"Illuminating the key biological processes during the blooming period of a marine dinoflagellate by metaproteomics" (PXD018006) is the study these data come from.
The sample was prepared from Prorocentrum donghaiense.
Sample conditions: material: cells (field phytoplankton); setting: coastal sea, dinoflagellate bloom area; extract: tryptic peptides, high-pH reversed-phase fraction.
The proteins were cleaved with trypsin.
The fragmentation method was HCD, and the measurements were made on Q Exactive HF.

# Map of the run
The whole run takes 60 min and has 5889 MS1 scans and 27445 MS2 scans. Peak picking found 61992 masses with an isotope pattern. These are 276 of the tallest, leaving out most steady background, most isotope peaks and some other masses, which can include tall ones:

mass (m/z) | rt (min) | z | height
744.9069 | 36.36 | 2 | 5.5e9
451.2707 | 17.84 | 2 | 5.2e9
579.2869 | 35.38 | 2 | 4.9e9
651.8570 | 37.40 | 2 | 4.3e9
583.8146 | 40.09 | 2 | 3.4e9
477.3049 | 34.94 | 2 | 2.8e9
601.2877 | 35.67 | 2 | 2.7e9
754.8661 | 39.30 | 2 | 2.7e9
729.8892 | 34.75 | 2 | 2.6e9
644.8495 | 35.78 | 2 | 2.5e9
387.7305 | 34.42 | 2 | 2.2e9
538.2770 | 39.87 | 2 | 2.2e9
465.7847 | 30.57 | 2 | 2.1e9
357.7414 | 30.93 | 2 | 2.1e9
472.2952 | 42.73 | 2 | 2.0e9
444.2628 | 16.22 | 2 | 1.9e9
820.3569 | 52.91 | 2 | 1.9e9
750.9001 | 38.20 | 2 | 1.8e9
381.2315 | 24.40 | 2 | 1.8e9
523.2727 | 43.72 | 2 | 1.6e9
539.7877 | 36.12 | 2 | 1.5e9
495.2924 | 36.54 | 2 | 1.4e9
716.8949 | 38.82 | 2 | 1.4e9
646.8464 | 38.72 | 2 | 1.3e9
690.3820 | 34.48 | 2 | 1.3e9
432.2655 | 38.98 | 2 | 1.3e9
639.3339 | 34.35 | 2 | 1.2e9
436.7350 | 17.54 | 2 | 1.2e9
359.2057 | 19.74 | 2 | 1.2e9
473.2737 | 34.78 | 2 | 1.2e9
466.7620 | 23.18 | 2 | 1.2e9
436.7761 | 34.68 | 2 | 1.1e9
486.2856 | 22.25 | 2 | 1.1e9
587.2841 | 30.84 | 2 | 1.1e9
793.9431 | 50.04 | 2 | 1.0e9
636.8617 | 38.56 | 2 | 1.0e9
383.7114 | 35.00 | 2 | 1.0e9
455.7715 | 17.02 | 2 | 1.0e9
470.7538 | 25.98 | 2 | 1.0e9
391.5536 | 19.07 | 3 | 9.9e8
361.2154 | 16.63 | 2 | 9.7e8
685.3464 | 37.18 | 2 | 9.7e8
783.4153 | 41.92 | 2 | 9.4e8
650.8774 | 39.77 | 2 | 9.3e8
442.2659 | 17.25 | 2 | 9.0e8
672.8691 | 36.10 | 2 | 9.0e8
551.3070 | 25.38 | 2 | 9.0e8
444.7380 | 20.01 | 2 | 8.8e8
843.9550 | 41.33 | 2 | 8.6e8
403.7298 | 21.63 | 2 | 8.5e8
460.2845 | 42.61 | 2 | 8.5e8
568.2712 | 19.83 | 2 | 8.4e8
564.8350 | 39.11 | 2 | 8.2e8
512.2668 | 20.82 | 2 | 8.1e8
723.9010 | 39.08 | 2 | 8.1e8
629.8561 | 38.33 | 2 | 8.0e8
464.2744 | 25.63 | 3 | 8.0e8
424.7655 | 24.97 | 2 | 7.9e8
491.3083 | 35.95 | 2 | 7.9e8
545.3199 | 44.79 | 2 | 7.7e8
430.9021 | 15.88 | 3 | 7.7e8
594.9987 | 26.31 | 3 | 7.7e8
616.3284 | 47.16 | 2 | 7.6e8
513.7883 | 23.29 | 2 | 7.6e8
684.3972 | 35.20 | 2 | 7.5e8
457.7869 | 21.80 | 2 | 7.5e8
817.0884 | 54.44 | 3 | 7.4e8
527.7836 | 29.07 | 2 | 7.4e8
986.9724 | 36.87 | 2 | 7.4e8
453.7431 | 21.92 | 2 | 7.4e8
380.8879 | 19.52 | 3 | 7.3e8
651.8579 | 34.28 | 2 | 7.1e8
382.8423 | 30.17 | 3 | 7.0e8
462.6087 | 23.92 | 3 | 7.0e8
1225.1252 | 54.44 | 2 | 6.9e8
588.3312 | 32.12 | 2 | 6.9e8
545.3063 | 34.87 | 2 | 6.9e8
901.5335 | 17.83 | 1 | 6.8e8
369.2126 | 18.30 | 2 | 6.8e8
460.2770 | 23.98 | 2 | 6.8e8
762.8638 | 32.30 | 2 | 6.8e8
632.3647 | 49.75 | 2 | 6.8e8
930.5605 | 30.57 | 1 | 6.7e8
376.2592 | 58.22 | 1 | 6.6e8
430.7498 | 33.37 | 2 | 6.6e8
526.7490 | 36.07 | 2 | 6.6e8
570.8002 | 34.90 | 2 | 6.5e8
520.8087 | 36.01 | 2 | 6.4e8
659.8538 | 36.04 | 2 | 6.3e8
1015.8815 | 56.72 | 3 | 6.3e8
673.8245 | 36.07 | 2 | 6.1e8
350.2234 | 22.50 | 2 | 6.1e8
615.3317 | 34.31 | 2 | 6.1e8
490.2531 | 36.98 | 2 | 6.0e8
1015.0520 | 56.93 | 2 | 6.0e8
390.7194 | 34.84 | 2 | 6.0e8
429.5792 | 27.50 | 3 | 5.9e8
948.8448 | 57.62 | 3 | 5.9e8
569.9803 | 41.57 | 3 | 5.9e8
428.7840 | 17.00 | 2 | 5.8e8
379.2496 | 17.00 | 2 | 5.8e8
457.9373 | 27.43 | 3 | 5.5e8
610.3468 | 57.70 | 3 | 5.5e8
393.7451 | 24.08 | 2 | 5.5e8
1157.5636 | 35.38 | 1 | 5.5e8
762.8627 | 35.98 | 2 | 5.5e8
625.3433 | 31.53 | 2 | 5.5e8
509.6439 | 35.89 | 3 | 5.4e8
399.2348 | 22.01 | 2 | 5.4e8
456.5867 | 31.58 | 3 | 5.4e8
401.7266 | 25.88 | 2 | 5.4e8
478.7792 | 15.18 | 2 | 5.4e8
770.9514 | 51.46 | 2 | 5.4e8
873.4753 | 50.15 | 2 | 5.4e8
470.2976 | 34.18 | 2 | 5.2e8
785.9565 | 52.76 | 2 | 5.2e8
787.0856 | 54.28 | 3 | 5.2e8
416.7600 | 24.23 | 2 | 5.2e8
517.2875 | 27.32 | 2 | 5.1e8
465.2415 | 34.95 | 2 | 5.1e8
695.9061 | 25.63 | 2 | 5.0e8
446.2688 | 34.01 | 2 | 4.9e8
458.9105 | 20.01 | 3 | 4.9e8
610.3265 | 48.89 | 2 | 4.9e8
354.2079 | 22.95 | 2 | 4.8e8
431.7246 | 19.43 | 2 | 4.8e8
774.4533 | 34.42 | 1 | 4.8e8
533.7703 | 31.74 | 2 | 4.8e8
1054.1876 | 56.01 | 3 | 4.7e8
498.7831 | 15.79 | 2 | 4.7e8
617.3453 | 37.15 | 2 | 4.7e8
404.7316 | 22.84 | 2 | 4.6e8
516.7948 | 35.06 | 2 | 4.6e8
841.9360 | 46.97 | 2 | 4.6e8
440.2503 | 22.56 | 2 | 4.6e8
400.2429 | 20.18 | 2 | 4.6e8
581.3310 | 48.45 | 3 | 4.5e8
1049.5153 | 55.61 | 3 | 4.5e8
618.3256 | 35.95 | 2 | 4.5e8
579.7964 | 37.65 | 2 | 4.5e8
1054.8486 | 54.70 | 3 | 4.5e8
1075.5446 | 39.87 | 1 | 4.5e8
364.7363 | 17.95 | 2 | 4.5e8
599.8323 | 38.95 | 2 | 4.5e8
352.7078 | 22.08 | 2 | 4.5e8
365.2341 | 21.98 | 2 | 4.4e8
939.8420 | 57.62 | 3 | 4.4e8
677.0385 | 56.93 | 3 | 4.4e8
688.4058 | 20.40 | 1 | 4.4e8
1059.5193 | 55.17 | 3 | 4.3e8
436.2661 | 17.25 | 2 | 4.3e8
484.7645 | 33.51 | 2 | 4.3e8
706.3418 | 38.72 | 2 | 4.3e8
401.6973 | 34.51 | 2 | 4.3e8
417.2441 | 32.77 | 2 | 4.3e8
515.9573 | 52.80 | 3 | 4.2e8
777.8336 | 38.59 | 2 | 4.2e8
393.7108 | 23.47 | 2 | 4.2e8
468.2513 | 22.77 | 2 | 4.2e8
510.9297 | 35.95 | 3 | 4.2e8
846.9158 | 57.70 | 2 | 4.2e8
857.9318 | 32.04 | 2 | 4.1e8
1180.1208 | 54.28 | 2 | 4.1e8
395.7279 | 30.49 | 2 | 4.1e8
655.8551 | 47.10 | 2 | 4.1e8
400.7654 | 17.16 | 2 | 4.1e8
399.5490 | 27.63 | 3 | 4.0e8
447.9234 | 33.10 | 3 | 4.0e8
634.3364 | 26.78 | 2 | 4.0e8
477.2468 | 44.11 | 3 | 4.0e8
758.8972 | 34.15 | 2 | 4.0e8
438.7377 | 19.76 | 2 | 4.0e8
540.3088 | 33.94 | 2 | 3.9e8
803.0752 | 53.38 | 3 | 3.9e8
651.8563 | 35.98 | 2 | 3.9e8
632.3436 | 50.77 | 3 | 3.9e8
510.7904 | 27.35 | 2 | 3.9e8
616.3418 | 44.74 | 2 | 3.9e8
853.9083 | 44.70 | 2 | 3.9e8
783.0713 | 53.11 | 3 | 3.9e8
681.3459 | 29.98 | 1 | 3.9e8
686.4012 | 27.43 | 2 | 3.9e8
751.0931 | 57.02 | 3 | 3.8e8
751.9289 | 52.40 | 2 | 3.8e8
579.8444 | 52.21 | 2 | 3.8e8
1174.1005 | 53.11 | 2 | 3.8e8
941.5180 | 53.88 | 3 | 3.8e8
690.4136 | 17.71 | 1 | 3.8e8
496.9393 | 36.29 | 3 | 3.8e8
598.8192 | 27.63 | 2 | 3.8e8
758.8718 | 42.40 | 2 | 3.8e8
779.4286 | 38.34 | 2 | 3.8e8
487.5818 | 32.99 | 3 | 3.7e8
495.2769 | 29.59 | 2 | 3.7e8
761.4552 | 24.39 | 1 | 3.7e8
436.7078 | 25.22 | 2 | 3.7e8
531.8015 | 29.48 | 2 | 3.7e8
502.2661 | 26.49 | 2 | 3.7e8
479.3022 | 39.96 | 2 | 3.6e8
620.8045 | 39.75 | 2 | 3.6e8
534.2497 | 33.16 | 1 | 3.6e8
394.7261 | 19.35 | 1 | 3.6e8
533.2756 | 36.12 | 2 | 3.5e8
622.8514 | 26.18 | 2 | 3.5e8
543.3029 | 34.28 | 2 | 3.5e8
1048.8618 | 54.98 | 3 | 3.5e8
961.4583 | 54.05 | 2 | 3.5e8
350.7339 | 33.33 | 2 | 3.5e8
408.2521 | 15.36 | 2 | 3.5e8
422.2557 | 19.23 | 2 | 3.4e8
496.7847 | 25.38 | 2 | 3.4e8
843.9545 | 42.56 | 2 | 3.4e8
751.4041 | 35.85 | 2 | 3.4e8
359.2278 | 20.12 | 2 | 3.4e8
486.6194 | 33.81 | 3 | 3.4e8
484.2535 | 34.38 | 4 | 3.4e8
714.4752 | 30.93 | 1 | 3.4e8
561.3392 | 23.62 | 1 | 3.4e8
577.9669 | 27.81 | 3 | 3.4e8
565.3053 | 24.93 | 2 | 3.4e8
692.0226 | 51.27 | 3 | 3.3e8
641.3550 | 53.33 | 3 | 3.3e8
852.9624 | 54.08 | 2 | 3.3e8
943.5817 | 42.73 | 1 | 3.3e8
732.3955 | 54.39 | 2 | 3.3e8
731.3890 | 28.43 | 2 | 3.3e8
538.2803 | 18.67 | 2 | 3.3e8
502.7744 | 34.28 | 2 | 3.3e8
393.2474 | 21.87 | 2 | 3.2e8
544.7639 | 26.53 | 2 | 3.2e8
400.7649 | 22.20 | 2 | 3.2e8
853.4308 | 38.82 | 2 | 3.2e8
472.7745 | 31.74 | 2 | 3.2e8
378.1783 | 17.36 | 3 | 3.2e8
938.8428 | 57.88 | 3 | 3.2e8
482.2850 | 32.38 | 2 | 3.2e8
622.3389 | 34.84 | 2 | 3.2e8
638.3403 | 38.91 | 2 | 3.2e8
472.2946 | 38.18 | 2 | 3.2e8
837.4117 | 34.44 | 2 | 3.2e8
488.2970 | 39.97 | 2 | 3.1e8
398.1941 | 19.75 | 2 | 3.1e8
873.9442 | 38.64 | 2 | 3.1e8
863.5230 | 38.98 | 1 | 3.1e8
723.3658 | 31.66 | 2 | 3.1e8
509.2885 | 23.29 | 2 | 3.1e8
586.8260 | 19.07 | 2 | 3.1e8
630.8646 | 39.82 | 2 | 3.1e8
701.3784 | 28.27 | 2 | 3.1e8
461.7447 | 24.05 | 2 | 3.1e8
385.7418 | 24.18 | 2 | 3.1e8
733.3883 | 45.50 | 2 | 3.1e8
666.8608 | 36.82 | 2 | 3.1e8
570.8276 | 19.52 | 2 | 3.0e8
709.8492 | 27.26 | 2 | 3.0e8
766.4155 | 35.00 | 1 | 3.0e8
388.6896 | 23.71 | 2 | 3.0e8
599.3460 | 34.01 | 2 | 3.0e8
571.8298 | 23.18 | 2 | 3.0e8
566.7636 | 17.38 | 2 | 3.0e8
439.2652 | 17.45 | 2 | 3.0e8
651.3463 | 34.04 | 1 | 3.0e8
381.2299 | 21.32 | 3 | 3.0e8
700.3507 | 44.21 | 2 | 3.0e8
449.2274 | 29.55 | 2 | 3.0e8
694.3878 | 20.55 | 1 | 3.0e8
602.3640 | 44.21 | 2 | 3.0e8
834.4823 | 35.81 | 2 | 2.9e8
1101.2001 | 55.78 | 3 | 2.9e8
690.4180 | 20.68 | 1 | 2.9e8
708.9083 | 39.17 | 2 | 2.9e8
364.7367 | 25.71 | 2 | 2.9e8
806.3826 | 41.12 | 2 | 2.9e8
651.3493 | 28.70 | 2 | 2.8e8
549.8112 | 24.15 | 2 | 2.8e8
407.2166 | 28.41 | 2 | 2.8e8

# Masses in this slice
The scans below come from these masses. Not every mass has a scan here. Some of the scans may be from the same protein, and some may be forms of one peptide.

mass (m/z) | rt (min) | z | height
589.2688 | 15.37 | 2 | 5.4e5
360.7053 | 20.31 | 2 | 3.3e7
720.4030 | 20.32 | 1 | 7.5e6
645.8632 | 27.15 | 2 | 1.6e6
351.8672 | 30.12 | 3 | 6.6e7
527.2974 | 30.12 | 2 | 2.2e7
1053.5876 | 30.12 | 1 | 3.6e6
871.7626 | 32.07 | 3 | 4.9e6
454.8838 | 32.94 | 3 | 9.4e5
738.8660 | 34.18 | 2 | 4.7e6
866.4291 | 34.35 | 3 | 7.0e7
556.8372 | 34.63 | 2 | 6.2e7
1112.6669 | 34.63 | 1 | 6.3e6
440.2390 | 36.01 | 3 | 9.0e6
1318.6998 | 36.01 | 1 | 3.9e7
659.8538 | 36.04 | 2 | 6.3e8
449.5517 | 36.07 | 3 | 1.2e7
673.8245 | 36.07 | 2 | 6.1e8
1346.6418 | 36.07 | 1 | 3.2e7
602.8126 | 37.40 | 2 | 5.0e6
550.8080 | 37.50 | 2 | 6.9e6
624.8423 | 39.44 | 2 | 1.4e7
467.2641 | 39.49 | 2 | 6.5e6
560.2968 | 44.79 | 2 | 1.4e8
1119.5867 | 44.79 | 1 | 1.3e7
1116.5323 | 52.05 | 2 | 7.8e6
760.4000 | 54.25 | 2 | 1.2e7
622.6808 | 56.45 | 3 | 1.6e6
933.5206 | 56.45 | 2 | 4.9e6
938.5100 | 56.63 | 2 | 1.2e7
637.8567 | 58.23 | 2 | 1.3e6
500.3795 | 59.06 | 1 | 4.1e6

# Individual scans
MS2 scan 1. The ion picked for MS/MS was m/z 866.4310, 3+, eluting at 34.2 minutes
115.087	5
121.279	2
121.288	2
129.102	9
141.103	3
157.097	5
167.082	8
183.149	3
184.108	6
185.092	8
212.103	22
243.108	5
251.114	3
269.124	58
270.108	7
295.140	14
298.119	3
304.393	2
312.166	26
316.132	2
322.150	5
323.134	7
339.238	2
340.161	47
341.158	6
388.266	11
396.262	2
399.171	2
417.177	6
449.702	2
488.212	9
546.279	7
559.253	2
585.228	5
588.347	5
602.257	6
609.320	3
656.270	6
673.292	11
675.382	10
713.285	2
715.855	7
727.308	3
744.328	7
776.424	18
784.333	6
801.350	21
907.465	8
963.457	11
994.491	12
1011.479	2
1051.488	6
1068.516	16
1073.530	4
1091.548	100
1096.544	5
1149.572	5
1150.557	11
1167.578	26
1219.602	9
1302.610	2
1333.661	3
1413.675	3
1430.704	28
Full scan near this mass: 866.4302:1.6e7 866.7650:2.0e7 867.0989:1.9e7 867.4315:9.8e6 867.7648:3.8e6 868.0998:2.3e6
Best match: APGDFANAGPLGVPNGAPSMTSAEAR(+14.02)K
Chance of being right: 75%
Other possibilities: APGDFANAGPLGVPNGAPSMTSAE(+14.02)ARK, 10%
The site of the modification is ambiguous.
From: Uncharacterized protein (PCOR1329_LOCUS47124, A0ABN9UBU8, Prorocentrum cordatum)
Annotated peaks (top candidate): 129.102 is y1-H2O, 141.103 is a2, 157.097 is int GV, 167.082 is int PS-H2O, 184.108 is int PN-CO, 185.092 is int PS, 212.103 is int PN, 243.108 is int NAG, 269.124 is int PNG, 270.108 is int PGD, 298.119 is int PSM-H2O, 316.132 is int PSM, 323.134 is b4-H2O, 340.161 is int NAGP, 388.266 is y3, 417.177 is int PGDF, 488.212 is b5, 546.279 is y10 2+, 559.253 is b6, 588.347 is y5, 602.257 is int PGDFAN, 656.270 is b7-NH3, 673.292 is b7, 675.382 is y6, 715.855 is y14 2+, 727.308 is b8-NH3, 744.328 is b8, 776.424 is y7, 801.350 is b9, 907.465 is y8, 994.491 is y9, 1011.479 is b11, 1051.488 is b12-NH3, 1068.516 is b12, 1073.530 is y10-H2O, 1091.548 is y10, 1149.572 is b13-H2O, 1150.557 is b13-NH3, 1167.578 is b13, 1219.602 is y12, 1333.661 is y13, 1413.675 is y14-NH3, 1430.704 is y14

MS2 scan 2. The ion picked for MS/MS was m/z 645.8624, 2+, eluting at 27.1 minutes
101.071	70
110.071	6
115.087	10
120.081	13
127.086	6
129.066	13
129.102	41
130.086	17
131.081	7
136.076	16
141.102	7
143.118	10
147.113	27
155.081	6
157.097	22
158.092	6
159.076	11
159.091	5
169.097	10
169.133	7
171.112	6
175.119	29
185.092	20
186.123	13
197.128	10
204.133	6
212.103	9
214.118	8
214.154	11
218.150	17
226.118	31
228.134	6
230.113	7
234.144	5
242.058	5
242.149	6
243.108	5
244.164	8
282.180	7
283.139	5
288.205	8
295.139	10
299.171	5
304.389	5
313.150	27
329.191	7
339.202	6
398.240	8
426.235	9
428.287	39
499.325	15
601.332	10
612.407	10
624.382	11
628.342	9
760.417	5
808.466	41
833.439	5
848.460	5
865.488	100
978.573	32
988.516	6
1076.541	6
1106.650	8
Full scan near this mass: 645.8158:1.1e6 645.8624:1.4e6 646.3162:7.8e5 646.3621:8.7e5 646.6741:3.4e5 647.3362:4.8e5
Best match: no reliable match

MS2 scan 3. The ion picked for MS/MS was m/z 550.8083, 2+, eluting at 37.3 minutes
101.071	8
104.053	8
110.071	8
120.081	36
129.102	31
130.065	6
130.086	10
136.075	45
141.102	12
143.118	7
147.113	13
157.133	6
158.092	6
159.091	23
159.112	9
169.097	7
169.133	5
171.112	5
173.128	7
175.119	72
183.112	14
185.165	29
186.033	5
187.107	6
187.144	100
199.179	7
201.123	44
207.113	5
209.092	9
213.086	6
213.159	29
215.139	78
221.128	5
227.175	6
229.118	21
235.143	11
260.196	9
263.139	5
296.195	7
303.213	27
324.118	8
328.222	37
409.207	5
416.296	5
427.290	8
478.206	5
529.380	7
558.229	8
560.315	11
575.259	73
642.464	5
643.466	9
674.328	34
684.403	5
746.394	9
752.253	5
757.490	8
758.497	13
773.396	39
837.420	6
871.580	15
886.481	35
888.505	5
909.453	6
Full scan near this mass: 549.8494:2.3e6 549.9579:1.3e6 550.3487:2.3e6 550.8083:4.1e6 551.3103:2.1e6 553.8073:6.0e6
Best match: TLLVVPGMDR
Chance of being right: 99%
Other possibilities: nothing close
From: Helicase ATP-binding domain-containing protein (PCOR1329_LOCUS34398, A0ABN9T0K2, Prorocentrum cordatum)
Annotated peaks: 104.053 is immonium M, 158.092 is y1-NH3, 175.119 is y1, 185.165 is int LV-CO, 187.144 is a2, 199.179 is int LL-CO, 213.159 is int LV, 215.139 is b2, 227.175 is int LL, 296.195 is int VVP, 328.222 is b3, 427.290 is b4, 478.206 is y4, 558.229 is y5-NH3, 575.259 is y5, 674.328 is y6, 773.396 is y7, 886.481 is y8

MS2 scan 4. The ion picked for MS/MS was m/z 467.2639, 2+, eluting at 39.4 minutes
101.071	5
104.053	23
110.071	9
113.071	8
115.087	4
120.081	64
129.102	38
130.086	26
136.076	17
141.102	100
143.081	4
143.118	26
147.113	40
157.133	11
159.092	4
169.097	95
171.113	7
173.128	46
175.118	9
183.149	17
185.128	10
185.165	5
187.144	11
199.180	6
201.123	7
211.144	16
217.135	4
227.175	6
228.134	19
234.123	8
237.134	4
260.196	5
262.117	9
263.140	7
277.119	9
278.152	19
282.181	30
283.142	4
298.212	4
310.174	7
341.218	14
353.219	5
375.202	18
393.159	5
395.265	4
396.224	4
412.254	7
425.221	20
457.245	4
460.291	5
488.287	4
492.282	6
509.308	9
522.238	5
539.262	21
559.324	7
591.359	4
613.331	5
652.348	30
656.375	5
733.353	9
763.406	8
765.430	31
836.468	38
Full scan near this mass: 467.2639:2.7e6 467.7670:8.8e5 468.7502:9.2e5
Best match: PAILNFMK
Chance of being right: 99%
Other possibilities: nothing close
From: Uncharacterized protein (PCOR1329_LOCUS84160, A0ABN9YAU3, Prorocentrum cordatum)
Annotated peaks: 104.053 is immonium M, 120.081 is immonium F, 129.102 is y1-H2O, 130.086 is y1-NH3, 141.102 is a2, 147.113 is y1, 157.133 is int AI-CO, 169.097 is b2, 185.128 is int AI, 199.180 is int IL-CO, 227.175 is int IL, 228.134 is int LN, 234.123 is int NF-CO, 262.117 is int NF, 278.152 is y2, 282.181 is b3, 298.212 is int AIL, 341.218 is int ILN, 375.202 is int LNF, 393.159 is int NFM, 395.265 is b4, 412.254 is int AILN, 425.221 is y3, 488.287 is int ILNF, 492.282 is b5-NH3, 509.308 is b5, 522.238 is y4-NH3, 539.262 is y4, 652.348 is y5, 656.375 is b6, 765.430 is y6, 836.468 is y7

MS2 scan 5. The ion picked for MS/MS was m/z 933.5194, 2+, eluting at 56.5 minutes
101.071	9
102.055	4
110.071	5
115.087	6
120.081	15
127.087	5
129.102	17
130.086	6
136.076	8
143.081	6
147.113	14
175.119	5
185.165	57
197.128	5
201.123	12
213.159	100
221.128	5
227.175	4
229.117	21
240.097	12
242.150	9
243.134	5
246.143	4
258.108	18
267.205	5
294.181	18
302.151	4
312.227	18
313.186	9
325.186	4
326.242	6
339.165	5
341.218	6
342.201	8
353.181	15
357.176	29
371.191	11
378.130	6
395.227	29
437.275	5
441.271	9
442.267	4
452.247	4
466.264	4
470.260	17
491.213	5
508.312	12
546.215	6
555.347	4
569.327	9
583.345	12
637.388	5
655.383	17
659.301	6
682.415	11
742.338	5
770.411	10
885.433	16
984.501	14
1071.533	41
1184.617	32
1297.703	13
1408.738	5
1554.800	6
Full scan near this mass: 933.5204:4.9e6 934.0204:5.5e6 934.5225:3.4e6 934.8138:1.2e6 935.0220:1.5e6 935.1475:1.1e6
Best match: VLVEQLLSVDDFLTFK
Chance of being right: 99%
Other possibilities: nothing close
From: Cilia- and flagella-associated protein 36 (PCOR1329_LOCUS1879, A0ABN9PGZ8, Prorocentrum cordatum)
Annotated peaks: 101.071 is immonium Q, 102.055 is immonium E, 120.081 is immonium F, 129.102 is y1-H2O, 130.086 is y1-NH3, 147.113 is y1, 185.165 is a2, 201.123 is int LS, 213.159 is b2, 227.175 is int LL, 229.117 is int VE, 240.097 is int EQ-H2O, 242.150 is int QL, 258.108 is int EQ, 294.181 is y2, 312.227 is b3, 339.165 is int VEQ-H2O, 342.201 is int LVE, 353.181 is int EQL-H2O, 357.176 is int VEQ, 371.191 is int EQL, 378.130 is int DDF, 395.227 is y3, 441.271 is b4, 442.267 is int QLLS, 470.260 is int LVEQ, 491.213 is int DDFL, 508.312 is y4, 569.327 is b5, 655.383 is y5, 682.415 is b6, 770.411 is y6, 885.433 is y7, 984.501 is y8, 1071.533 is y9, 1184.617 is y10, 1297.703 is y11, 1408.738 is y12-NH3, 1554.800 is y13

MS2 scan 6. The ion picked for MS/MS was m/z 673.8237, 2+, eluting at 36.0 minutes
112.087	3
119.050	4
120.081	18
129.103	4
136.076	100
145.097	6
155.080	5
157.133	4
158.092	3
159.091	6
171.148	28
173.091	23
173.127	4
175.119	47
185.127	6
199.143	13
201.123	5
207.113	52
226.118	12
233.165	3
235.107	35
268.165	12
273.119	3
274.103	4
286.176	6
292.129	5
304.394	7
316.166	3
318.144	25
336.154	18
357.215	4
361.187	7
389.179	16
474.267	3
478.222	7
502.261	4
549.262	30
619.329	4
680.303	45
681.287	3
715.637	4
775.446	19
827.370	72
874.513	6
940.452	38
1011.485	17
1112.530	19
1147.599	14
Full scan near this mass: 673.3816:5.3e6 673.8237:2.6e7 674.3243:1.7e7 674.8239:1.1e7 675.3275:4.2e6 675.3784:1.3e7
Best match: YATALFMATSDR
Chance of being right: 99%
Other possibilities: nothing close
From: Uncharacterized protein (PCOR1329_LOCUS84160, A0ABN9YAU3, Prorocentrum cordatum)
Annotated peaks: 112.087 is immonium R-NH3, 120.081 is immonium F, 136.076 is immonium Y, 145.097 is int AT-CO, 155.080 is int AT-H2O, 157.133 is int AL-CO, 158.092 is y1-NH3, 173.091 is int AT, 175.119 is y1, 185.127 is int AL, 207.113 is a2, 235.107 is b2, 268.165 is int TAL-H2O, 273.119 is y2-NH3, 286.176 is int TAL, 318.144 is b3-H2O, 336.154 is b3, 389.179 is b4-H2O, 478.222 is y4, 502.261 is b5-H2O, 549.262 is y5, 680.303 is y6, 827.370 is y7, 940.452 is y8, 1011.485 is y9, 1112.530 is y10

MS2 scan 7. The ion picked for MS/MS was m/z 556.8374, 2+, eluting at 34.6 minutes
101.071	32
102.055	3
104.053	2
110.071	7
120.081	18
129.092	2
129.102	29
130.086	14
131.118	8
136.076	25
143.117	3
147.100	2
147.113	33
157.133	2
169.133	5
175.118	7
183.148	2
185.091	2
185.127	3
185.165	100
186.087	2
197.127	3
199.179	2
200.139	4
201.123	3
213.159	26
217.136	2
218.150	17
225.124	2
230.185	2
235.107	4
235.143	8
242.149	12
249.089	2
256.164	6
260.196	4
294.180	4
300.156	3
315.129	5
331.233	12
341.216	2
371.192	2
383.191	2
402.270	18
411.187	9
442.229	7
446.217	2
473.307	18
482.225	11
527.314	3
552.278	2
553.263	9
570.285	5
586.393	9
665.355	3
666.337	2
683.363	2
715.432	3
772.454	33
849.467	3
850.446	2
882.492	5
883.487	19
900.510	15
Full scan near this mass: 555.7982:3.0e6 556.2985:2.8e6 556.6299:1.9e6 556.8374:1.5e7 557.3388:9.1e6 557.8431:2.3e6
Best match: VLQGELAALAK
Chance of being right: 99%
Other possibilities: nothing close
From: a variant or close relative of Uncharacterized protein (PCOR1329_LOCUS51242, A0ABN9USC6, Prorocentrum cordatum)
Annotated peaks: 101.071 is immonium Q, 102.055 is immonium E, 129.102 is y1-H2O, 130.086 is y1-NH3, 147.113 is y1, 157.133 is int LA-CO, 185.127 is int LA, 185.165 is a2, 186.087 is int QG, 200.139 is y2-H2O, 201.123 is y2-NH3, 213.159 is b2, 218.150 is y2, 242.149 is int LQ, 256.164 is int LAA, 300.156 is int GEL, 315.129 is int QGE, 331.233 is y3, 341.216 is b3, 371.192 is int GELA, 402.270 is y4, 473.307 is y5, 586.393 is y6, 715.432 is y7, 772.454 is y8, 883.487 is y9-NH3, 900.510 is y9

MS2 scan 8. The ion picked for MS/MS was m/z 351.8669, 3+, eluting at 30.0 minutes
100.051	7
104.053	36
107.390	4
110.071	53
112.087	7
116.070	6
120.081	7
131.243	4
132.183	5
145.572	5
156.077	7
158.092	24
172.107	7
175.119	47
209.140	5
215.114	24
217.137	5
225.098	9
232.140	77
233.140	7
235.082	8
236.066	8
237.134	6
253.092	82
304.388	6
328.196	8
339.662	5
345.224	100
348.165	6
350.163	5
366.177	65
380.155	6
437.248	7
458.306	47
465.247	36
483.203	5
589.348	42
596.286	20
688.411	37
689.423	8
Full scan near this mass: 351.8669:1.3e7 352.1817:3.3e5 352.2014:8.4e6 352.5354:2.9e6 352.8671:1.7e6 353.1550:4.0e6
Best match: IDHVMILGR
Chance of being right: 99%
Other possibilities: nothing close
From: Tudor-knot domain-containing protein (PCOR1329_LOCUS38817, A0ABN9TGN2, Prorocentrum cordatum)
Annotated peaks: 104.053 is immonium M, 110.071 is immonium H, 112.087 is immonium R-NH3, 158.092 is y1-NH3, 175.119 is y1, 209.140 is int HV-CO, 215.114 is y2-NH3, 225.098 is int DH-CO, 232.140 is y2, 237.134 is int HV, 253.092 is int DH, 328.196 is y3-NH3, 345.224 is y3, 348.165 is b3-H2O, 366.177 is b3, 437.248 is a4, 458.306 is y4, 465.247 is b4, 483.203 is int DHVM, 589.348 is y5, 596.286 is b5, 688.411 is y6

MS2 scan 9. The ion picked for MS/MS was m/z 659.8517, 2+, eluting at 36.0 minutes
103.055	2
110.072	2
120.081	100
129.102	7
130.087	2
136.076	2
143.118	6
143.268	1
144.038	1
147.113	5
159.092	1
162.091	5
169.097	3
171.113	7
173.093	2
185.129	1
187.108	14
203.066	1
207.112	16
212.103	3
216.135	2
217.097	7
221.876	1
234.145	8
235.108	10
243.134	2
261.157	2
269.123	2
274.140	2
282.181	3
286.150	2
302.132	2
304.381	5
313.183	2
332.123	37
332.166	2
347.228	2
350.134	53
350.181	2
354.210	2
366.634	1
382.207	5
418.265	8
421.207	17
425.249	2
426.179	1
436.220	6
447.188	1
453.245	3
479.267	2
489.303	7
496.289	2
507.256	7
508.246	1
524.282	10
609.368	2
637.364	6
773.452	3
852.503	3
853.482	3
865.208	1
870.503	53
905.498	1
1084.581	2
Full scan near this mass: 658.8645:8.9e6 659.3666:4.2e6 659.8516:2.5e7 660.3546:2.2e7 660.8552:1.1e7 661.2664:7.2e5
Best match: FSDVPNGLAALSK
Chance of being right: 99%
Other possibilities: nothing close
From: Uncharacterized protein (PCOR1329_LOCUS47124, A0ABN9UBU8, Prorocentrum cordatum)
Annotated peaks: 120.081 is immonium F, 129.102 is y1-H2O, 130.087 is y1-NH3, 143.118 is int GL-CO, 147.113 is y1, 171.113 is int GL, 185.129 is int LA, 203.066 is int SD, 207.112 is a2, 212.103 is int PN, 216.135 is y2-H2O, 217.097 is b2-H2O, 234.145 is y2, 235.108 is b2, 269.123 is int PNG, 302.132 is int SDV, 332.123 is b3-H2O, 347.228 is y3, 350.134 is b3, 382.207 is int PNGL, 418.265 is y4, 453.245 is int PNGLA, 489.303 is y5, 524.282 is int PNGLAA, 773.452 is y8, 853.482 is y9-NH3, 870.503 is y9

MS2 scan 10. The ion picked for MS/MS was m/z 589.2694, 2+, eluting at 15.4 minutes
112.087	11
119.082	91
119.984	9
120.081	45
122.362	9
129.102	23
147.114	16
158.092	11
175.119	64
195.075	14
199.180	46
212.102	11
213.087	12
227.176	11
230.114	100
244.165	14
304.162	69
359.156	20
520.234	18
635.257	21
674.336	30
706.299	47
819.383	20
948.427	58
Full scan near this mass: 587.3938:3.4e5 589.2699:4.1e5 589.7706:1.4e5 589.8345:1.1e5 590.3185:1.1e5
Best match: TQELADTDER
Chance of being right: 99%
Other possibilities: nothing close
From: Uncharacterized protein (PCOR1329_LOCUS51777, A0ABN9UUY1, Prorocentrum cordatum)
Annotated peaks: 112.087 is immonium R-NH3, 158.092 is y1-NH3, 175.119 is y1, 212.102 is b2-H2O, 213.087 is b2-NH3, 230.114 is b2, 304.162 is y2, 359.156 is b3, 520.234 is y4, 635.257 is y5, 706.299 is y6, 819.383 is y7, 948.427 is y8

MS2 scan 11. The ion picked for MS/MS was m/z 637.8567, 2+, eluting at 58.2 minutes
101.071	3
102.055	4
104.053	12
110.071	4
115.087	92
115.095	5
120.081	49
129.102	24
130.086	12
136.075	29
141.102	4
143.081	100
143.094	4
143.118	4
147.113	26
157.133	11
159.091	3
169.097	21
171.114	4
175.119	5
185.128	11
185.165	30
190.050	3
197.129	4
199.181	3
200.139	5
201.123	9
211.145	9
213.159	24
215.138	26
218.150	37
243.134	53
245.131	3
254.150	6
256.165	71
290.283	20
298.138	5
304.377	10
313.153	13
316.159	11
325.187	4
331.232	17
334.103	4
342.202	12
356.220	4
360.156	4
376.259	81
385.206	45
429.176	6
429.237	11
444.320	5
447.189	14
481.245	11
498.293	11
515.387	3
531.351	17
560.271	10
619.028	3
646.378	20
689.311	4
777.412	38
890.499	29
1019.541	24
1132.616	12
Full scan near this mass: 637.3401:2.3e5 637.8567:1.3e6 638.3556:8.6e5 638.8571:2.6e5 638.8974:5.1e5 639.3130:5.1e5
Best match: (+43.01)-VIELMDSLIAK
Chance of being right: 45%
Other possibilities: (+43.01)-VLELMDSLIAK, 45%
I/L variants: identical fragment masses.
From: Uncharacterized protein (PCOR1329_LOCUS51242, A0ABN9USC6, Prorocentrum cordatum)
Annotated peaks (top candidate): 102.055 is immonium E, 104.053 is immonium M, 115.087 is a1, 129.102 is y1-H2O, 130.086 is y1-NH3, 143.081 is b1, 147.113 is y1, 157.133 is int IA-CO, 185.128 is int IA, 200.139 is y2-H2O, 201.123 is y2-NH3, 215.138 is int IE-CO, 218.150 is y2, 243.134 is int IE, 245.131 is int LM, 256.165 is b2, 331.232 is y3, 334.103 is int MDS, 356.220 is int IEL, 360.156 is int LMD, 385.206 is b3, 444.320 is y4, 447.189 is int LMDS, 498.293 is b4, 531.351 is y5, 646.378 is y6, 777.412 is y7, 890.499 is y8, 1019.541 is y9, 1132.616 is y10

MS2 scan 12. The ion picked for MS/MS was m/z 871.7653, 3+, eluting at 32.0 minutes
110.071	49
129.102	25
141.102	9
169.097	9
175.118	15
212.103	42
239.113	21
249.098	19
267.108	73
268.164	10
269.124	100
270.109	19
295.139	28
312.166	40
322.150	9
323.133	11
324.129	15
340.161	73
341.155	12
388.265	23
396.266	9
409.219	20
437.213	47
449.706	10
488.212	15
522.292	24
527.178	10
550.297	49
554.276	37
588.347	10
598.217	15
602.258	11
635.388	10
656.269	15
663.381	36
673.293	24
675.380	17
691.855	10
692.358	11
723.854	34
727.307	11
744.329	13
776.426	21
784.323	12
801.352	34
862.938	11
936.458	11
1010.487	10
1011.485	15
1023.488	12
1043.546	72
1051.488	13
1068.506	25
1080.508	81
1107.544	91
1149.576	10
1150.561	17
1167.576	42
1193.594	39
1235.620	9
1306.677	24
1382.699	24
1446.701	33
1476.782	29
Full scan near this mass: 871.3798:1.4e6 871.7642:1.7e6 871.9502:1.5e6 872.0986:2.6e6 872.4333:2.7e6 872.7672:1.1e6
Best match: APGDFANAGPLGVPNGAPSM(+15.99)TSAEAR(+14.02)K
Chance of being right: 75%
Other possibilities: APGDFANAGPLGVPNGAPSM(+15.99)TSAE(+14.02)ARK, 10%
The site of the modification is ambiguous.
From: Uncharacterized protein (PCOR1329_LOCUS47124, A0ABN9UBU8, Prorocentrum cordatum), if the peptide is right
Annotated peaks (top candidate): 129.102 is y1-H2O, 141.102 is a2, 169.097 is b2, 268.164 is int GPL, 269.124 is int PNG, 270.109 is int PGD, 323.133 is b4-H2O, 340.161 is int NAGP, 388.265 is y3, 437.213 is int PNGAP, 488.212 is b5, 554.276 is y10 2+, 588.347 is y5, 602.258 is int PGDFAN, 656.269 is b7-NH3, 673.293 is b7, 675.380 is y6, 691.855 is y14-CH4SO 2+, 692.358 is y14-CH4SO 2+ isotope, 723.854 is y14 2+, 727.307 is b8-NH3, 744.329 is b8, 776.426 is y7, 784.323 is b9-NH3, 801.352 is b9, 1010.487 is y9, 1011.485 is b11, 1043.546 is y10-CH4SO, 1051.488 is b12-NH3, 1068.506 is b12, 1107.544 is y10, 1149.576 is b13-H2O, 1150.561 is b13-NH3, 1167.576 is b13, 1382.699 is y14-CH4SO, 1446.701 is y14

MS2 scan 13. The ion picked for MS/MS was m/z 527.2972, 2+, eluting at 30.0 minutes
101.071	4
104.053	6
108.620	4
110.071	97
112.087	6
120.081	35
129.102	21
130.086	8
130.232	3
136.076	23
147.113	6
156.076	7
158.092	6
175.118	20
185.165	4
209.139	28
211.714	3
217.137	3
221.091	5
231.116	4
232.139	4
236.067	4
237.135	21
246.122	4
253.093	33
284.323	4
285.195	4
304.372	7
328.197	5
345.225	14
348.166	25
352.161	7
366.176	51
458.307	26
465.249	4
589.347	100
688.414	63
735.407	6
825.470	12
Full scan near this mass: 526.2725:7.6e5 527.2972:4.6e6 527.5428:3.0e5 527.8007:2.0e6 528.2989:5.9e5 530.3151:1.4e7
Same neutral mass as scan 8, at another charge and at about the same time. Recurring here: scan 8's b3, b4, y1, y2, y3, y4, y5 and y6.
Best match: IDHVMILGR
Chance of being right: 99%
Other possibilities: nothing close
From: Tudor-knot domain-containing protein (PCOR1329_LOCUS38817, A0ABN9TGN2, Prorocentrum cordatum)
Annotated peaks: 104.053 is immonium M, 110.071 is immonium H, 112.087 is immonium R-NH3, 158.092 is y1-NH3, 175.118 is y1, 209.139 is int HV-CO, 231.116 is int VM, 232.139 is y2, 237.135 is int HV, 253.093 is int DH, 328.197 is y3-NH3, 345.225 is y3, 348.166 is b3-H2O, 352.161 is int DHV, 366.176 is b3, 458.307 is y4, 465.249 is b4, 589.347 is y5, 688.414 is y6, 825.470 is y7

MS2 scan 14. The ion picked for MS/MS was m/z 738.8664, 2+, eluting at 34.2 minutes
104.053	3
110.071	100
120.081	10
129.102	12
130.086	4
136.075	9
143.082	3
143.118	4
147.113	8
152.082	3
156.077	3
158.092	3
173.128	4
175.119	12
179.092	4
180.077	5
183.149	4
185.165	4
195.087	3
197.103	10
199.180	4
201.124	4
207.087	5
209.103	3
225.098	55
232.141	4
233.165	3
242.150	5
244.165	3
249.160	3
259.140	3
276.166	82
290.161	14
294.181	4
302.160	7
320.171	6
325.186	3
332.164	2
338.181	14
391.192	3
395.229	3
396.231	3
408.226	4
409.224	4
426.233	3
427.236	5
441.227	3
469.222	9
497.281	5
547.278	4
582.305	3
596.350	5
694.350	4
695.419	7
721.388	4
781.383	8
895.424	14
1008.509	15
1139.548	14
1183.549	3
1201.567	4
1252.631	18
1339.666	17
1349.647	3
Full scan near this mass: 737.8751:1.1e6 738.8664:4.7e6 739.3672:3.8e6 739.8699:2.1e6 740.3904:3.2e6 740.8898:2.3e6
Best match: HSLMLNSFGVDTR
Chance of being right: 99%
Other possibilities: nothing close
From: Uncharacterized protein (PCOR1329_LOCUS78440, A0ABN9XNN5, Prorocentrum cordatum)
Annotated peaks: 104.053 is immonium M, 110.071 is immonium H, 120.081 is immonium F, 158.092 is y1-NH3, 173.128 is int SL-CO, 175.119 is y1, 197.103 is a2, 201.124 is int SL, 207.087 is b2-H2O, 225.098 is b2, 259.140 is y2-NH3, 276.166 is y2, 320.171 is b3-H2O, 332.164 is int SLM, 338.181 is b3, 391.192 is y3, 441.227 is a4, 469.222 is b4, 547.278 is y5, 582.305 is b5, 694.350 is y6, 781.383 is y7, 895.424 is y8, 1008.509 is y9, 1139.548 is y10, 1183.549 is b11-H2O, 1201.567 is b11, 1252.631 is y11, 1339.666 is y12

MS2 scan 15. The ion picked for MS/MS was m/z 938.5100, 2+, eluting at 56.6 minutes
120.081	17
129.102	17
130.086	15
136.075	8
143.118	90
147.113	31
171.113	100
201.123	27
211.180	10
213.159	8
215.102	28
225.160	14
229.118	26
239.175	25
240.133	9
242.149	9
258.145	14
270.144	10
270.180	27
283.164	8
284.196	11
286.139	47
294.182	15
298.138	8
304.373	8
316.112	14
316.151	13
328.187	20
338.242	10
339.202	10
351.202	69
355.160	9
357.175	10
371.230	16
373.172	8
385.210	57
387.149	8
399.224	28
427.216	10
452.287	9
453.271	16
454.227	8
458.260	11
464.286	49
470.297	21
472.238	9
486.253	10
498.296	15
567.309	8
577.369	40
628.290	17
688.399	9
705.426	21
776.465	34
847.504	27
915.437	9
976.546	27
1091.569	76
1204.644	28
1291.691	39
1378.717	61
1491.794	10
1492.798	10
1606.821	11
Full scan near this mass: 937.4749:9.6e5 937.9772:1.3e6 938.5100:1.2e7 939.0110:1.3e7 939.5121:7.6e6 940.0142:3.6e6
Best match: not identified

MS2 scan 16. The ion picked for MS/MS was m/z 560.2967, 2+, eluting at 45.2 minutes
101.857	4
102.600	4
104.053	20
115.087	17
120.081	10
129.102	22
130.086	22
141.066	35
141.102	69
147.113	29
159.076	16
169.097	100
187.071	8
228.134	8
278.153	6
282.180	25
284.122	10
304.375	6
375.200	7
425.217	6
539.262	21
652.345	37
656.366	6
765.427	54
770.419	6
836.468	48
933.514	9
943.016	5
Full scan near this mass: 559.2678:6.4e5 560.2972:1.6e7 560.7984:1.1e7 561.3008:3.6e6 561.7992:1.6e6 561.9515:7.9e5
Against scan 4, this peptide measures about 186.07 Da heavier. The peaks in common include scan 4's y1, y2, y3, y4, y5, y6 and y7.
Best match: ADPAILNFMK
Chance of being right: 99%
Other possibilities: nothing close
From: Uncharacterized protein (PCOR1329_LOCUS84160, A0ABN9YAU3, Prorocentrum cordatum)
Annotated peaks: 104.053 is immonium M, 120.081 is immonium F, 129.102 is y1-H2O, 130.086 is y1-NH3, 141.102 is int PA-CO, 147.113 is y1, 159.076 is a2, 169.097 is int PA, 187.071 is b2, 228.134 is int LN, 278.153 is y2, 282.180 is int PAI, 284.122 is b3, 375.200 is int LNF, 425.217 is y3, 539.262 is y4, 652.345 is y5, 765.427 is y6, 836.468 is y7, 933.514 is y8

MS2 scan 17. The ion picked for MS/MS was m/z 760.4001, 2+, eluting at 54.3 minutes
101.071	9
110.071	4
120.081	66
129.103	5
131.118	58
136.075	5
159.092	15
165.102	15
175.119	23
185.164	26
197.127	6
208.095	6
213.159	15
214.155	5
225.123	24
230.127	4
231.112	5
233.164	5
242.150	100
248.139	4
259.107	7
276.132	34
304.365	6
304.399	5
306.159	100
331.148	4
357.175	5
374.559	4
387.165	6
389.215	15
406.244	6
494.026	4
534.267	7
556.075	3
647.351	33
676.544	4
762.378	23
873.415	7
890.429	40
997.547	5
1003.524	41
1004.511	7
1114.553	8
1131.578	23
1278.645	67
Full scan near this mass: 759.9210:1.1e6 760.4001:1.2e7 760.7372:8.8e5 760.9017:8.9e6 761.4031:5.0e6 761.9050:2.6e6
Best match: IQFQIQDLLDMR
Chance of being right: 99%
Other possibilities: nothing close
From: MIF4G domain-containing protein (PCOR1329_LOCUS36037, A0ABN9T6E7, Prorocentrum cordatum)
Annotated peaks: 101.071 is immonium Q, 120.081 is immonium F, 175.119 is y1, 214.155 is a2, 225.123 is b2-NH3, 242.150 is b2, 248.139 is int QF-CO, 276.132 is int QF, 306.159 is y2, 357.175 is int IQD, 389.215 is b3, 534.267 is y4, 647.351 is y5, 762.378 is y6, 873.415 is y7-NH3, 890.429 is y7, 1003.524 is y8, 1114.553 is y9-NH3, 1131.578 is y9, 1278.645 is y10

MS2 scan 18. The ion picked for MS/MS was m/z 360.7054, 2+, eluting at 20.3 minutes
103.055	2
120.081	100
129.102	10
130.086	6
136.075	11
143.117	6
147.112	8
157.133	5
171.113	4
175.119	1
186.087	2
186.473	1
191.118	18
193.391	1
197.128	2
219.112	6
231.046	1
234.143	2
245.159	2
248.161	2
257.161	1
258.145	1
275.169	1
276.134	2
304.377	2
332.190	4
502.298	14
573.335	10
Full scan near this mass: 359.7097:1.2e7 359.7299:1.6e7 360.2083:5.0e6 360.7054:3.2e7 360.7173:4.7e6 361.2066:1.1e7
Best match: FAGLGQK
Chance of being right: 95%
Other possibilities: nothing close
From: C2 domain-containing protein (PCOR1329_LOCUS69549, A0ABN9WTD4, Prorocentrum cordatum)
Annotated peaks: 120.081 is immonium F, 129.102 is y1-H2O, 130.086 is y1-NH3, 143.117 is int GL-CO, 147.112 is y1, 171.113 is int GL, 186.087 is int GQ, 191.118 is a2, 219.112 is b2, 257.161 is y2-H2O, 258.145 is y2-NH3, 275.169 is y2, 276.134 is b3, 332.190 is y3, 502.298 is y5, 573.335 is y6

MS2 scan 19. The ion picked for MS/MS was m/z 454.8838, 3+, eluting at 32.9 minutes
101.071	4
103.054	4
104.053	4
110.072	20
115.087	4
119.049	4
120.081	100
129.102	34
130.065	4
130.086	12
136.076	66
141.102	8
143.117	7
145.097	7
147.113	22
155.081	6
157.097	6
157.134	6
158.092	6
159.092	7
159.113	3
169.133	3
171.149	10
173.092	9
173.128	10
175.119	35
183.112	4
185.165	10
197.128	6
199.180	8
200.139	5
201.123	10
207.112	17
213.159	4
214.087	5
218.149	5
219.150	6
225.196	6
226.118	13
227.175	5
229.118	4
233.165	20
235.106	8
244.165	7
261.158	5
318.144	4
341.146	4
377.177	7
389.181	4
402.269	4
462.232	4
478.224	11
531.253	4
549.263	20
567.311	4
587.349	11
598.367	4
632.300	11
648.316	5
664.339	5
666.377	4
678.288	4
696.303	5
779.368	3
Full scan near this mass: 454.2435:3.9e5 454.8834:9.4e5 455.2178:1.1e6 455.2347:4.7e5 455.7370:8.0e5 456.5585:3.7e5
Relative to scan 6, the neutral mass is about 16.00 Da heavier. Shared peaks include scan 6's b2, y1, y4 and y5. Shifted by that mass: that scan's y6 to 696.303.
Best match: YATALFM(+15.99)ATSDR
Chance of being right: 99%
Other possibilities: nothing close
From: Uncharacterized protein (PCOR1329_LOCUS84160, A0ABN9YAU3, Prorocentrum cordatum)
Annotated peaks: 104.053 is immonium M, 120.081 is immonium F, 136.076 is immonium Y, 145.097 is int AT-CO, 155.081 is int AT-H2O, 158.092 is y1-NH3, 173.092 is int AT, 175.119 is y1, 207.112 is a2, 233.165 is int LF-CO, 235.106 is b2, 261.158 is int LF, 318.144 is b3-H2O, 377.177 is y3, 389.181 is b4-H2O, 478.224 is y4, 531.253 is y5-H2O, 549.263 is y5, 632.300 is y6-CH4SO, 678.288 is y6-H2O, 696.303 is y6, 779.368 is y7-CH4SO

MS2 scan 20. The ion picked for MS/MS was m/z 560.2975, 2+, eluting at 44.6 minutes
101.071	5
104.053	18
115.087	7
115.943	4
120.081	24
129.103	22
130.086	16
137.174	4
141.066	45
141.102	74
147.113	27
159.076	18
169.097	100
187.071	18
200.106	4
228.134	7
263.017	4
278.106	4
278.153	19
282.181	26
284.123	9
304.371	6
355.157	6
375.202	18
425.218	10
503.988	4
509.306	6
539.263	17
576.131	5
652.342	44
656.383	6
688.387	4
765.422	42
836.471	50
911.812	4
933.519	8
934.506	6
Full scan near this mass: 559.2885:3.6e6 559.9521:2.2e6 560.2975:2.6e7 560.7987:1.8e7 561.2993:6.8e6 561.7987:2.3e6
Same precursor as scan 16. Shared peaks include that scan's y1, y2, y3, y4, y5, y6, y7 and y8.
Best match: ADPAILNFMK
Chance of being right: 99%
Other possibilities: nothing close
From: Uncharacterized protein (PCOR1329_LOCUS84160, A0ABN9YAU3, Prorocentrum cordatum)
Annotated peaks: 104.053 is immonium M, 120.081 is immonium F, 129.103 is y1-H2O, 130.086 is y1-NH3, 141.102 is int PA-CO, 147.113 is y1, 159.076 is a2, 169.097 is int PA, 187.071 is b2, 228.134 is int LN, 278.153 is y2, 282.181 is int PAI, 284.123 is b3, 355.157 is b4, 375.202 is int LNF, 425.218 is y3, 509.306 is int PAILN, 539.263 is y4, 652.342 is y5, 765.422 is y6, 836.471 is y7, 933.519 is y8

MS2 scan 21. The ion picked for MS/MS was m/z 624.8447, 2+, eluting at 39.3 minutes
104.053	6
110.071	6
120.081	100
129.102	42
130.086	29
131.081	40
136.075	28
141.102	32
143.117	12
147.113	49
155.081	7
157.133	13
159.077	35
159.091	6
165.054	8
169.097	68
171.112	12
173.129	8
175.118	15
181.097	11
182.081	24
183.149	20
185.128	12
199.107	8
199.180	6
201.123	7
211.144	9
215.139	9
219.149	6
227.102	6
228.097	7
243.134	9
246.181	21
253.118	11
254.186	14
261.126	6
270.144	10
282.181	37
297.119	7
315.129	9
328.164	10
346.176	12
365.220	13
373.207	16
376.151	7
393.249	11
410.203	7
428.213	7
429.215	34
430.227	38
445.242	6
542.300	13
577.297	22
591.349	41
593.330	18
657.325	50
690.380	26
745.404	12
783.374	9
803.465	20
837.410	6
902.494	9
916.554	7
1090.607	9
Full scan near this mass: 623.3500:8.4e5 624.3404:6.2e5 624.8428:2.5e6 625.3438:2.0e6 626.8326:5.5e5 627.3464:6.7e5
Best match: SASSLILFGPEK
Chance of being right: 99%
Other possibilities: nothing close
From: Tudor-knot domain-containing protein (PCOR1329_LOCUS38817, A0ABN9TGN2, Prorocentrum cordatum)
Annotated peaks: 120.081 is immonium F, 129.102 is y1-H2O, 130.086 is y1-NH3, 131.081 is a2, 147.113 is y1, 159.077 is b2, 228.097 is b3-H2O, 315.129 is b4-H2O, 373.207 is y3, 428.213 is b5-H2O, 430.227 is y4, 577.297 is y5, 690.380 is y6, 803.465 is y7, 916.554 is y8, 1090.607 is y10

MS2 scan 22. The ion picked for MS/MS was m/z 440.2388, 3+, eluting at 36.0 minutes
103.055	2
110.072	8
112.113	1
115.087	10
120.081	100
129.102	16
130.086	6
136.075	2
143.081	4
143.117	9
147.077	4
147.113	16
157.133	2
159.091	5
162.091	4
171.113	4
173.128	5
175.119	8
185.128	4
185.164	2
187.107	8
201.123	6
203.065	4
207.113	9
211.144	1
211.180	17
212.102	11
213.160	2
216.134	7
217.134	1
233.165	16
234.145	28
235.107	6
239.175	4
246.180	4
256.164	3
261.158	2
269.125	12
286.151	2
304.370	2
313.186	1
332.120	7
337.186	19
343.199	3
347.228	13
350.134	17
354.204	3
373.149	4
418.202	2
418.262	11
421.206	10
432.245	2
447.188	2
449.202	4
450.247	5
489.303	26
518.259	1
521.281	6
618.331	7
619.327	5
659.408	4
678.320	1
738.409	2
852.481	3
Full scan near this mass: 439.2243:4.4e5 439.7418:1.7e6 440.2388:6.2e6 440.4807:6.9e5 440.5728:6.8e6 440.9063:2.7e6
The same neutral mass as scan 9, in a different charge state and at about the same time. Recurring here: scan 9's b2, b3, y1, y2, y3, y4 and y5.
Best match: FSDVPNGLAALSK
Chance of being right: 99%
Other possibilities: nothing close
From: Uncharacterized protein (PCOR1329_LOCUS47124, A0ABN9UBU8, Prorocentrum cordatum)
Annotated peaks: 115.087 is int AA-CO, 120.081 is immonium F, 129.102 is y1-H2O, 130.086 is y1-NH3, 143.081 is int AA, 143.117 is int GL-CO, 147.113 is y1, 157.133 is int LA-CO, 171.113 is int GL, 185.128 is int LA, 201.123 is y4-NH3 2+, 203.065 is int SD, 207.113 is a2, 212.102 is int PN, 216.134 is y2-H2O, 234.145 is y2, 235.107 is b2, 256.164 is int LAA, 269.125 is int PNG, 313.186 is int GLAA, 332.120 is b3-H2O, 343.199 is int AALS, 347.228 is y3, 350.134 is b3, 418.262 is y4, 421.206 is a4, 449.202 is b4, 489.303 is y5, 659.408 is y7

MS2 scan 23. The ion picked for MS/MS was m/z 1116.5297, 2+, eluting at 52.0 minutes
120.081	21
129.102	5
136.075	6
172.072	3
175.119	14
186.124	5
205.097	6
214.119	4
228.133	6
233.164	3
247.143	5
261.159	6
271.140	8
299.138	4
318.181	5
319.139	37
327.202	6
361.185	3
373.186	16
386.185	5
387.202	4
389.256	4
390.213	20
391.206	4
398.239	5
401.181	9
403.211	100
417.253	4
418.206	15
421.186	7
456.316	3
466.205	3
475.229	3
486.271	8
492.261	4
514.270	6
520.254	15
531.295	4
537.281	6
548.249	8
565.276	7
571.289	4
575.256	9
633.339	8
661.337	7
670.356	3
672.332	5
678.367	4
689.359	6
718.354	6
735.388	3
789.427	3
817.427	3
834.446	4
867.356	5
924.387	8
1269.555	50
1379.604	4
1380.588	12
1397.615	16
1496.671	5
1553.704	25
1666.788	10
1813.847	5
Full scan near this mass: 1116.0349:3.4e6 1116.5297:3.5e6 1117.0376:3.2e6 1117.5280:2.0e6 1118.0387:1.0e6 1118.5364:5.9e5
Best match: FGNVFLGVQPTFGYEGDPMR selected as M+1
Chance of being right: 99%
Other possibilities: nothing close
From: magnesium chelatase (PCOR1329_LOCUS52228, A0ABN9UXJ9, Prorocentrum cordatum)
Annotated peaks: 120.081 is immonium F, 136.075 is immonium Y, 172.072 is int GN, 175.119 is y1, 186.124 is int NV-CO, 205.097 is b2, 214.119 is int NV, 228.133 is int VQ, 233.164 is int FL-CO, 247.143 is int VF, 261.159 is int FL, 271.140 is int GNV, 318.181 is int FLG, 319.139 is b3, 361.185 is int NVF, 386.185 is y3-NH3, 390.213 is a4, 398.239 is int LGVQ, 401.181 is b4-NH3, 403.211 is y3, 418.206 is b4, 537.281 is a5, 548.249 is b5-NH3, 565.276 is b5, 575.256 is y5, 661.337 is b6-NH3, 678.367 is b6, 718.354 is b7-NH3, 735.388 is b7, 817.427 is b8-NH3, 834.446 is b8, 867.356 is y7, 924.387 is y8, 1269.555 is y11, 1379.604 is y12-H2O, 1380.588 is y12-NH3, 1397.615 is y12, 1496.671 is y13, 1553.704 is y14, 1666.788 is y15, 1813.847 is y16

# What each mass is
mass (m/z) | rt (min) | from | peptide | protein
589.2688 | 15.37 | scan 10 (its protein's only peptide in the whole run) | TQELADTDER | Uncharacterized protein (A0ABN9UUY1) (rests on one peptide)
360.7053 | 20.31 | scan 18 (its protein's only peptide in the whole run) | FAGLGQK | C2 domain-containing protein (A0ABN9WTD4) (rests on one peptide)
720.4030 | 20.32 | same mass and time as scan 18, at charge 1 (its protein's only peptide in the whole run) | FAGLGQK | C2 domain-containing protein (A0ABN9WTD4) (rests on one peptide)
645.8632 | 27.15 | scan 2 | not assigned | -
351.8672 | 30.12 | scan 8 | IDHVMILGR | Tudor-knot domain-containing protein (A0ABN9TGN2)
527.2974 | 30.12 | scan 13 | IDHVMILGR | Tudor-knot domain-containing protein (A0ABN9TGN2)
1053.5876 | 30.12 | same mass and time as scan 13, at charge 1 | IDHVMILGR | Tudor-knot domain-containing protein (A0ABN9TGN2)
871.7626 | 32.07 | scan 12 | APGDFANAGPLGVPNGAPSM(+15.99)TSAEAR(+14.02)K (uncertain) | Uncharacterized protein (A0ABN9UBU8), if the peptide is right
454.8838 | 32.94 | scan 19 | YATALFM(+15.99)ATSDR | Uncharacterized protein (A0ABN9YAU3)
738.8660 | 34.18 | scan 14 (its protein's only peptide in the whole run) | HSLMLNSFGVDTR | Uncharacterized protein (A0ABN9XNN5) (rests on one peptide)
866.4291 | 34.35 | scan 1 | APGDFANAGPLGVPNGAPSMTSAEAR(+14.02)K (site uncertain) | Uncharacterized protein (A0ABN9UBU8)
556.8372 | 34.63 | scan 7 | VLQGELAALAK | a variant or close relative of Uncharacterized protein (A0ABN9USC6)
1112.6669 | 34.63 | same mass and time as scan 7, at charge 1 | VLQGELAALAK | a variant or close relative of Uncharacterized protein (A0ABN9USC6)
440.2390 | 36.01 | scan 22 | FSDVPNGLAALSK | Uncharacterized protein (A0ABN9UBU8)
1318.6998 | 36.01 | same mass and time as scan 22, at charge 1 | FSDVPNGLAALSK | Uncharacterized protein (A0ABN9UBU8)
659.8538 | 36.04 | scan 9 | FSDVPNGLAALSK | Uncharacterized protein (A0ABN9UBU8)
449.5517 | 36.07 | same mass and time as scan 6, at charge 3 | YATALFMATSDR | Uncharacterized protein (A0ABN9YAU3)
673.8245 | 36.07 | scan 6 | YATALFMATSDR | Uncharacterized protein (A0ABN9YAU3)
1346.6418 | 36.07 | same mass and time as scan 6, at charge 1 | YATALFMATSDR | Uncharacterized protein (A0ABN9YAU3)
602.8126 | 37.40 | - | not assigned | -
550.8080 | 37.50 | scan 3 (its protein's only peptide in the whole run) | TLLVVPGMDR | Helicase ATP-binding domain-containing protein (A0ABN9T0K2) (rests on one peptide)
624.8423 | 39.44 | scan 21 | SASSLILFGPEK | Tudor-knot domain-containing protein (A0ABN9TGN2)
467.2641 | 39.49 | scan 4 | PAILNFMK | Uncharacterized protein (A0ABN9YAU3)
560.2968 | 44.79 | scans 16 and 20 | ADPAILNFMK | Uncharacterized protein (A0ABN9YAU3)
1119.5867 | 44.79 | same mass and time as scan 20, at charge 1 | ADPAILNFMK | Uncharacterized protein (A0ABN9YAU3)
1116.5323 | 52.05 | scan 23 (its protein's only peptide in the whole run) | FGNVFLGVQPTFGYEGDPMR selected as M+1 | magnesium chelatase (A0ABN9UXJ9) (rests on one peptide)
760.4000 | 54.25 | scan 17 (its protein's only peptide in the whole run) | IQFQIQDLLDMR | MIF4G domain-containing protein (A0ABN9T6E7) (rests on one peptide)
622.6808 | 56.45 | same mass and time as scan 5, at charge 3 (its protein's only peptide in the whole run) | VLVEQLLSVDDFLTFK | Cilia- and flagella-associated protein 36 (A0ABN9PGZ8) (rests on one peptide)
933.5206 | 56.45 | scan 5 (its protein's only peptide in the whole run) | VLVEQLLSVDDFLTFK | Cilia- and flagella-associated protein 36 (A0ABN9PGZ8) (rests on one peptide)
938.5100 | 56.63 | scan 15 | not assigned | -
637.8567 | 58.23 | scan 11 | (+43.01)-VIELMDSLIAK (I or L uncertain) | Uncharacterized protein (A0ABN9USC6)
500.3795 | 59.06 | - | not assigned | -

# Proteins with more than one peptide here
- Scans 1, 9 and 22: 2 peptides of Uncharacterized protein (PCOR1329_LOCUS47124, A0ABN9UBU8, Prorocentrum cordatum). These scans cover residues 162-174 and 374-400 of its 425 residues. Scan 12 may belong here too.
- Scans 4, 6, 16, 19 and 20: 3 peptides of Uncharacterized protein (PCOR1329_LOCUS84160, A0ABN9YAU3, Prorocentrum cordatum). These scans cover residues 57-68 and 116-125 of its 230 residues.
- Scans 7 and 11: 2 peptides of Uncharacterized protein (PCOR1329_LOCUS51242, A0ABN9USC6, Prorocentrum cordatum) or of its close relatives.
- Scans 8, 13 and 21: 2 peptides of Tudor-knot domain-containing protein (PCOR1329_LOCUS38817, A0ABN9TGN2, Prorocentrum cordatum). These scans cover residues 254-265 and 594-602 of its 655 residues.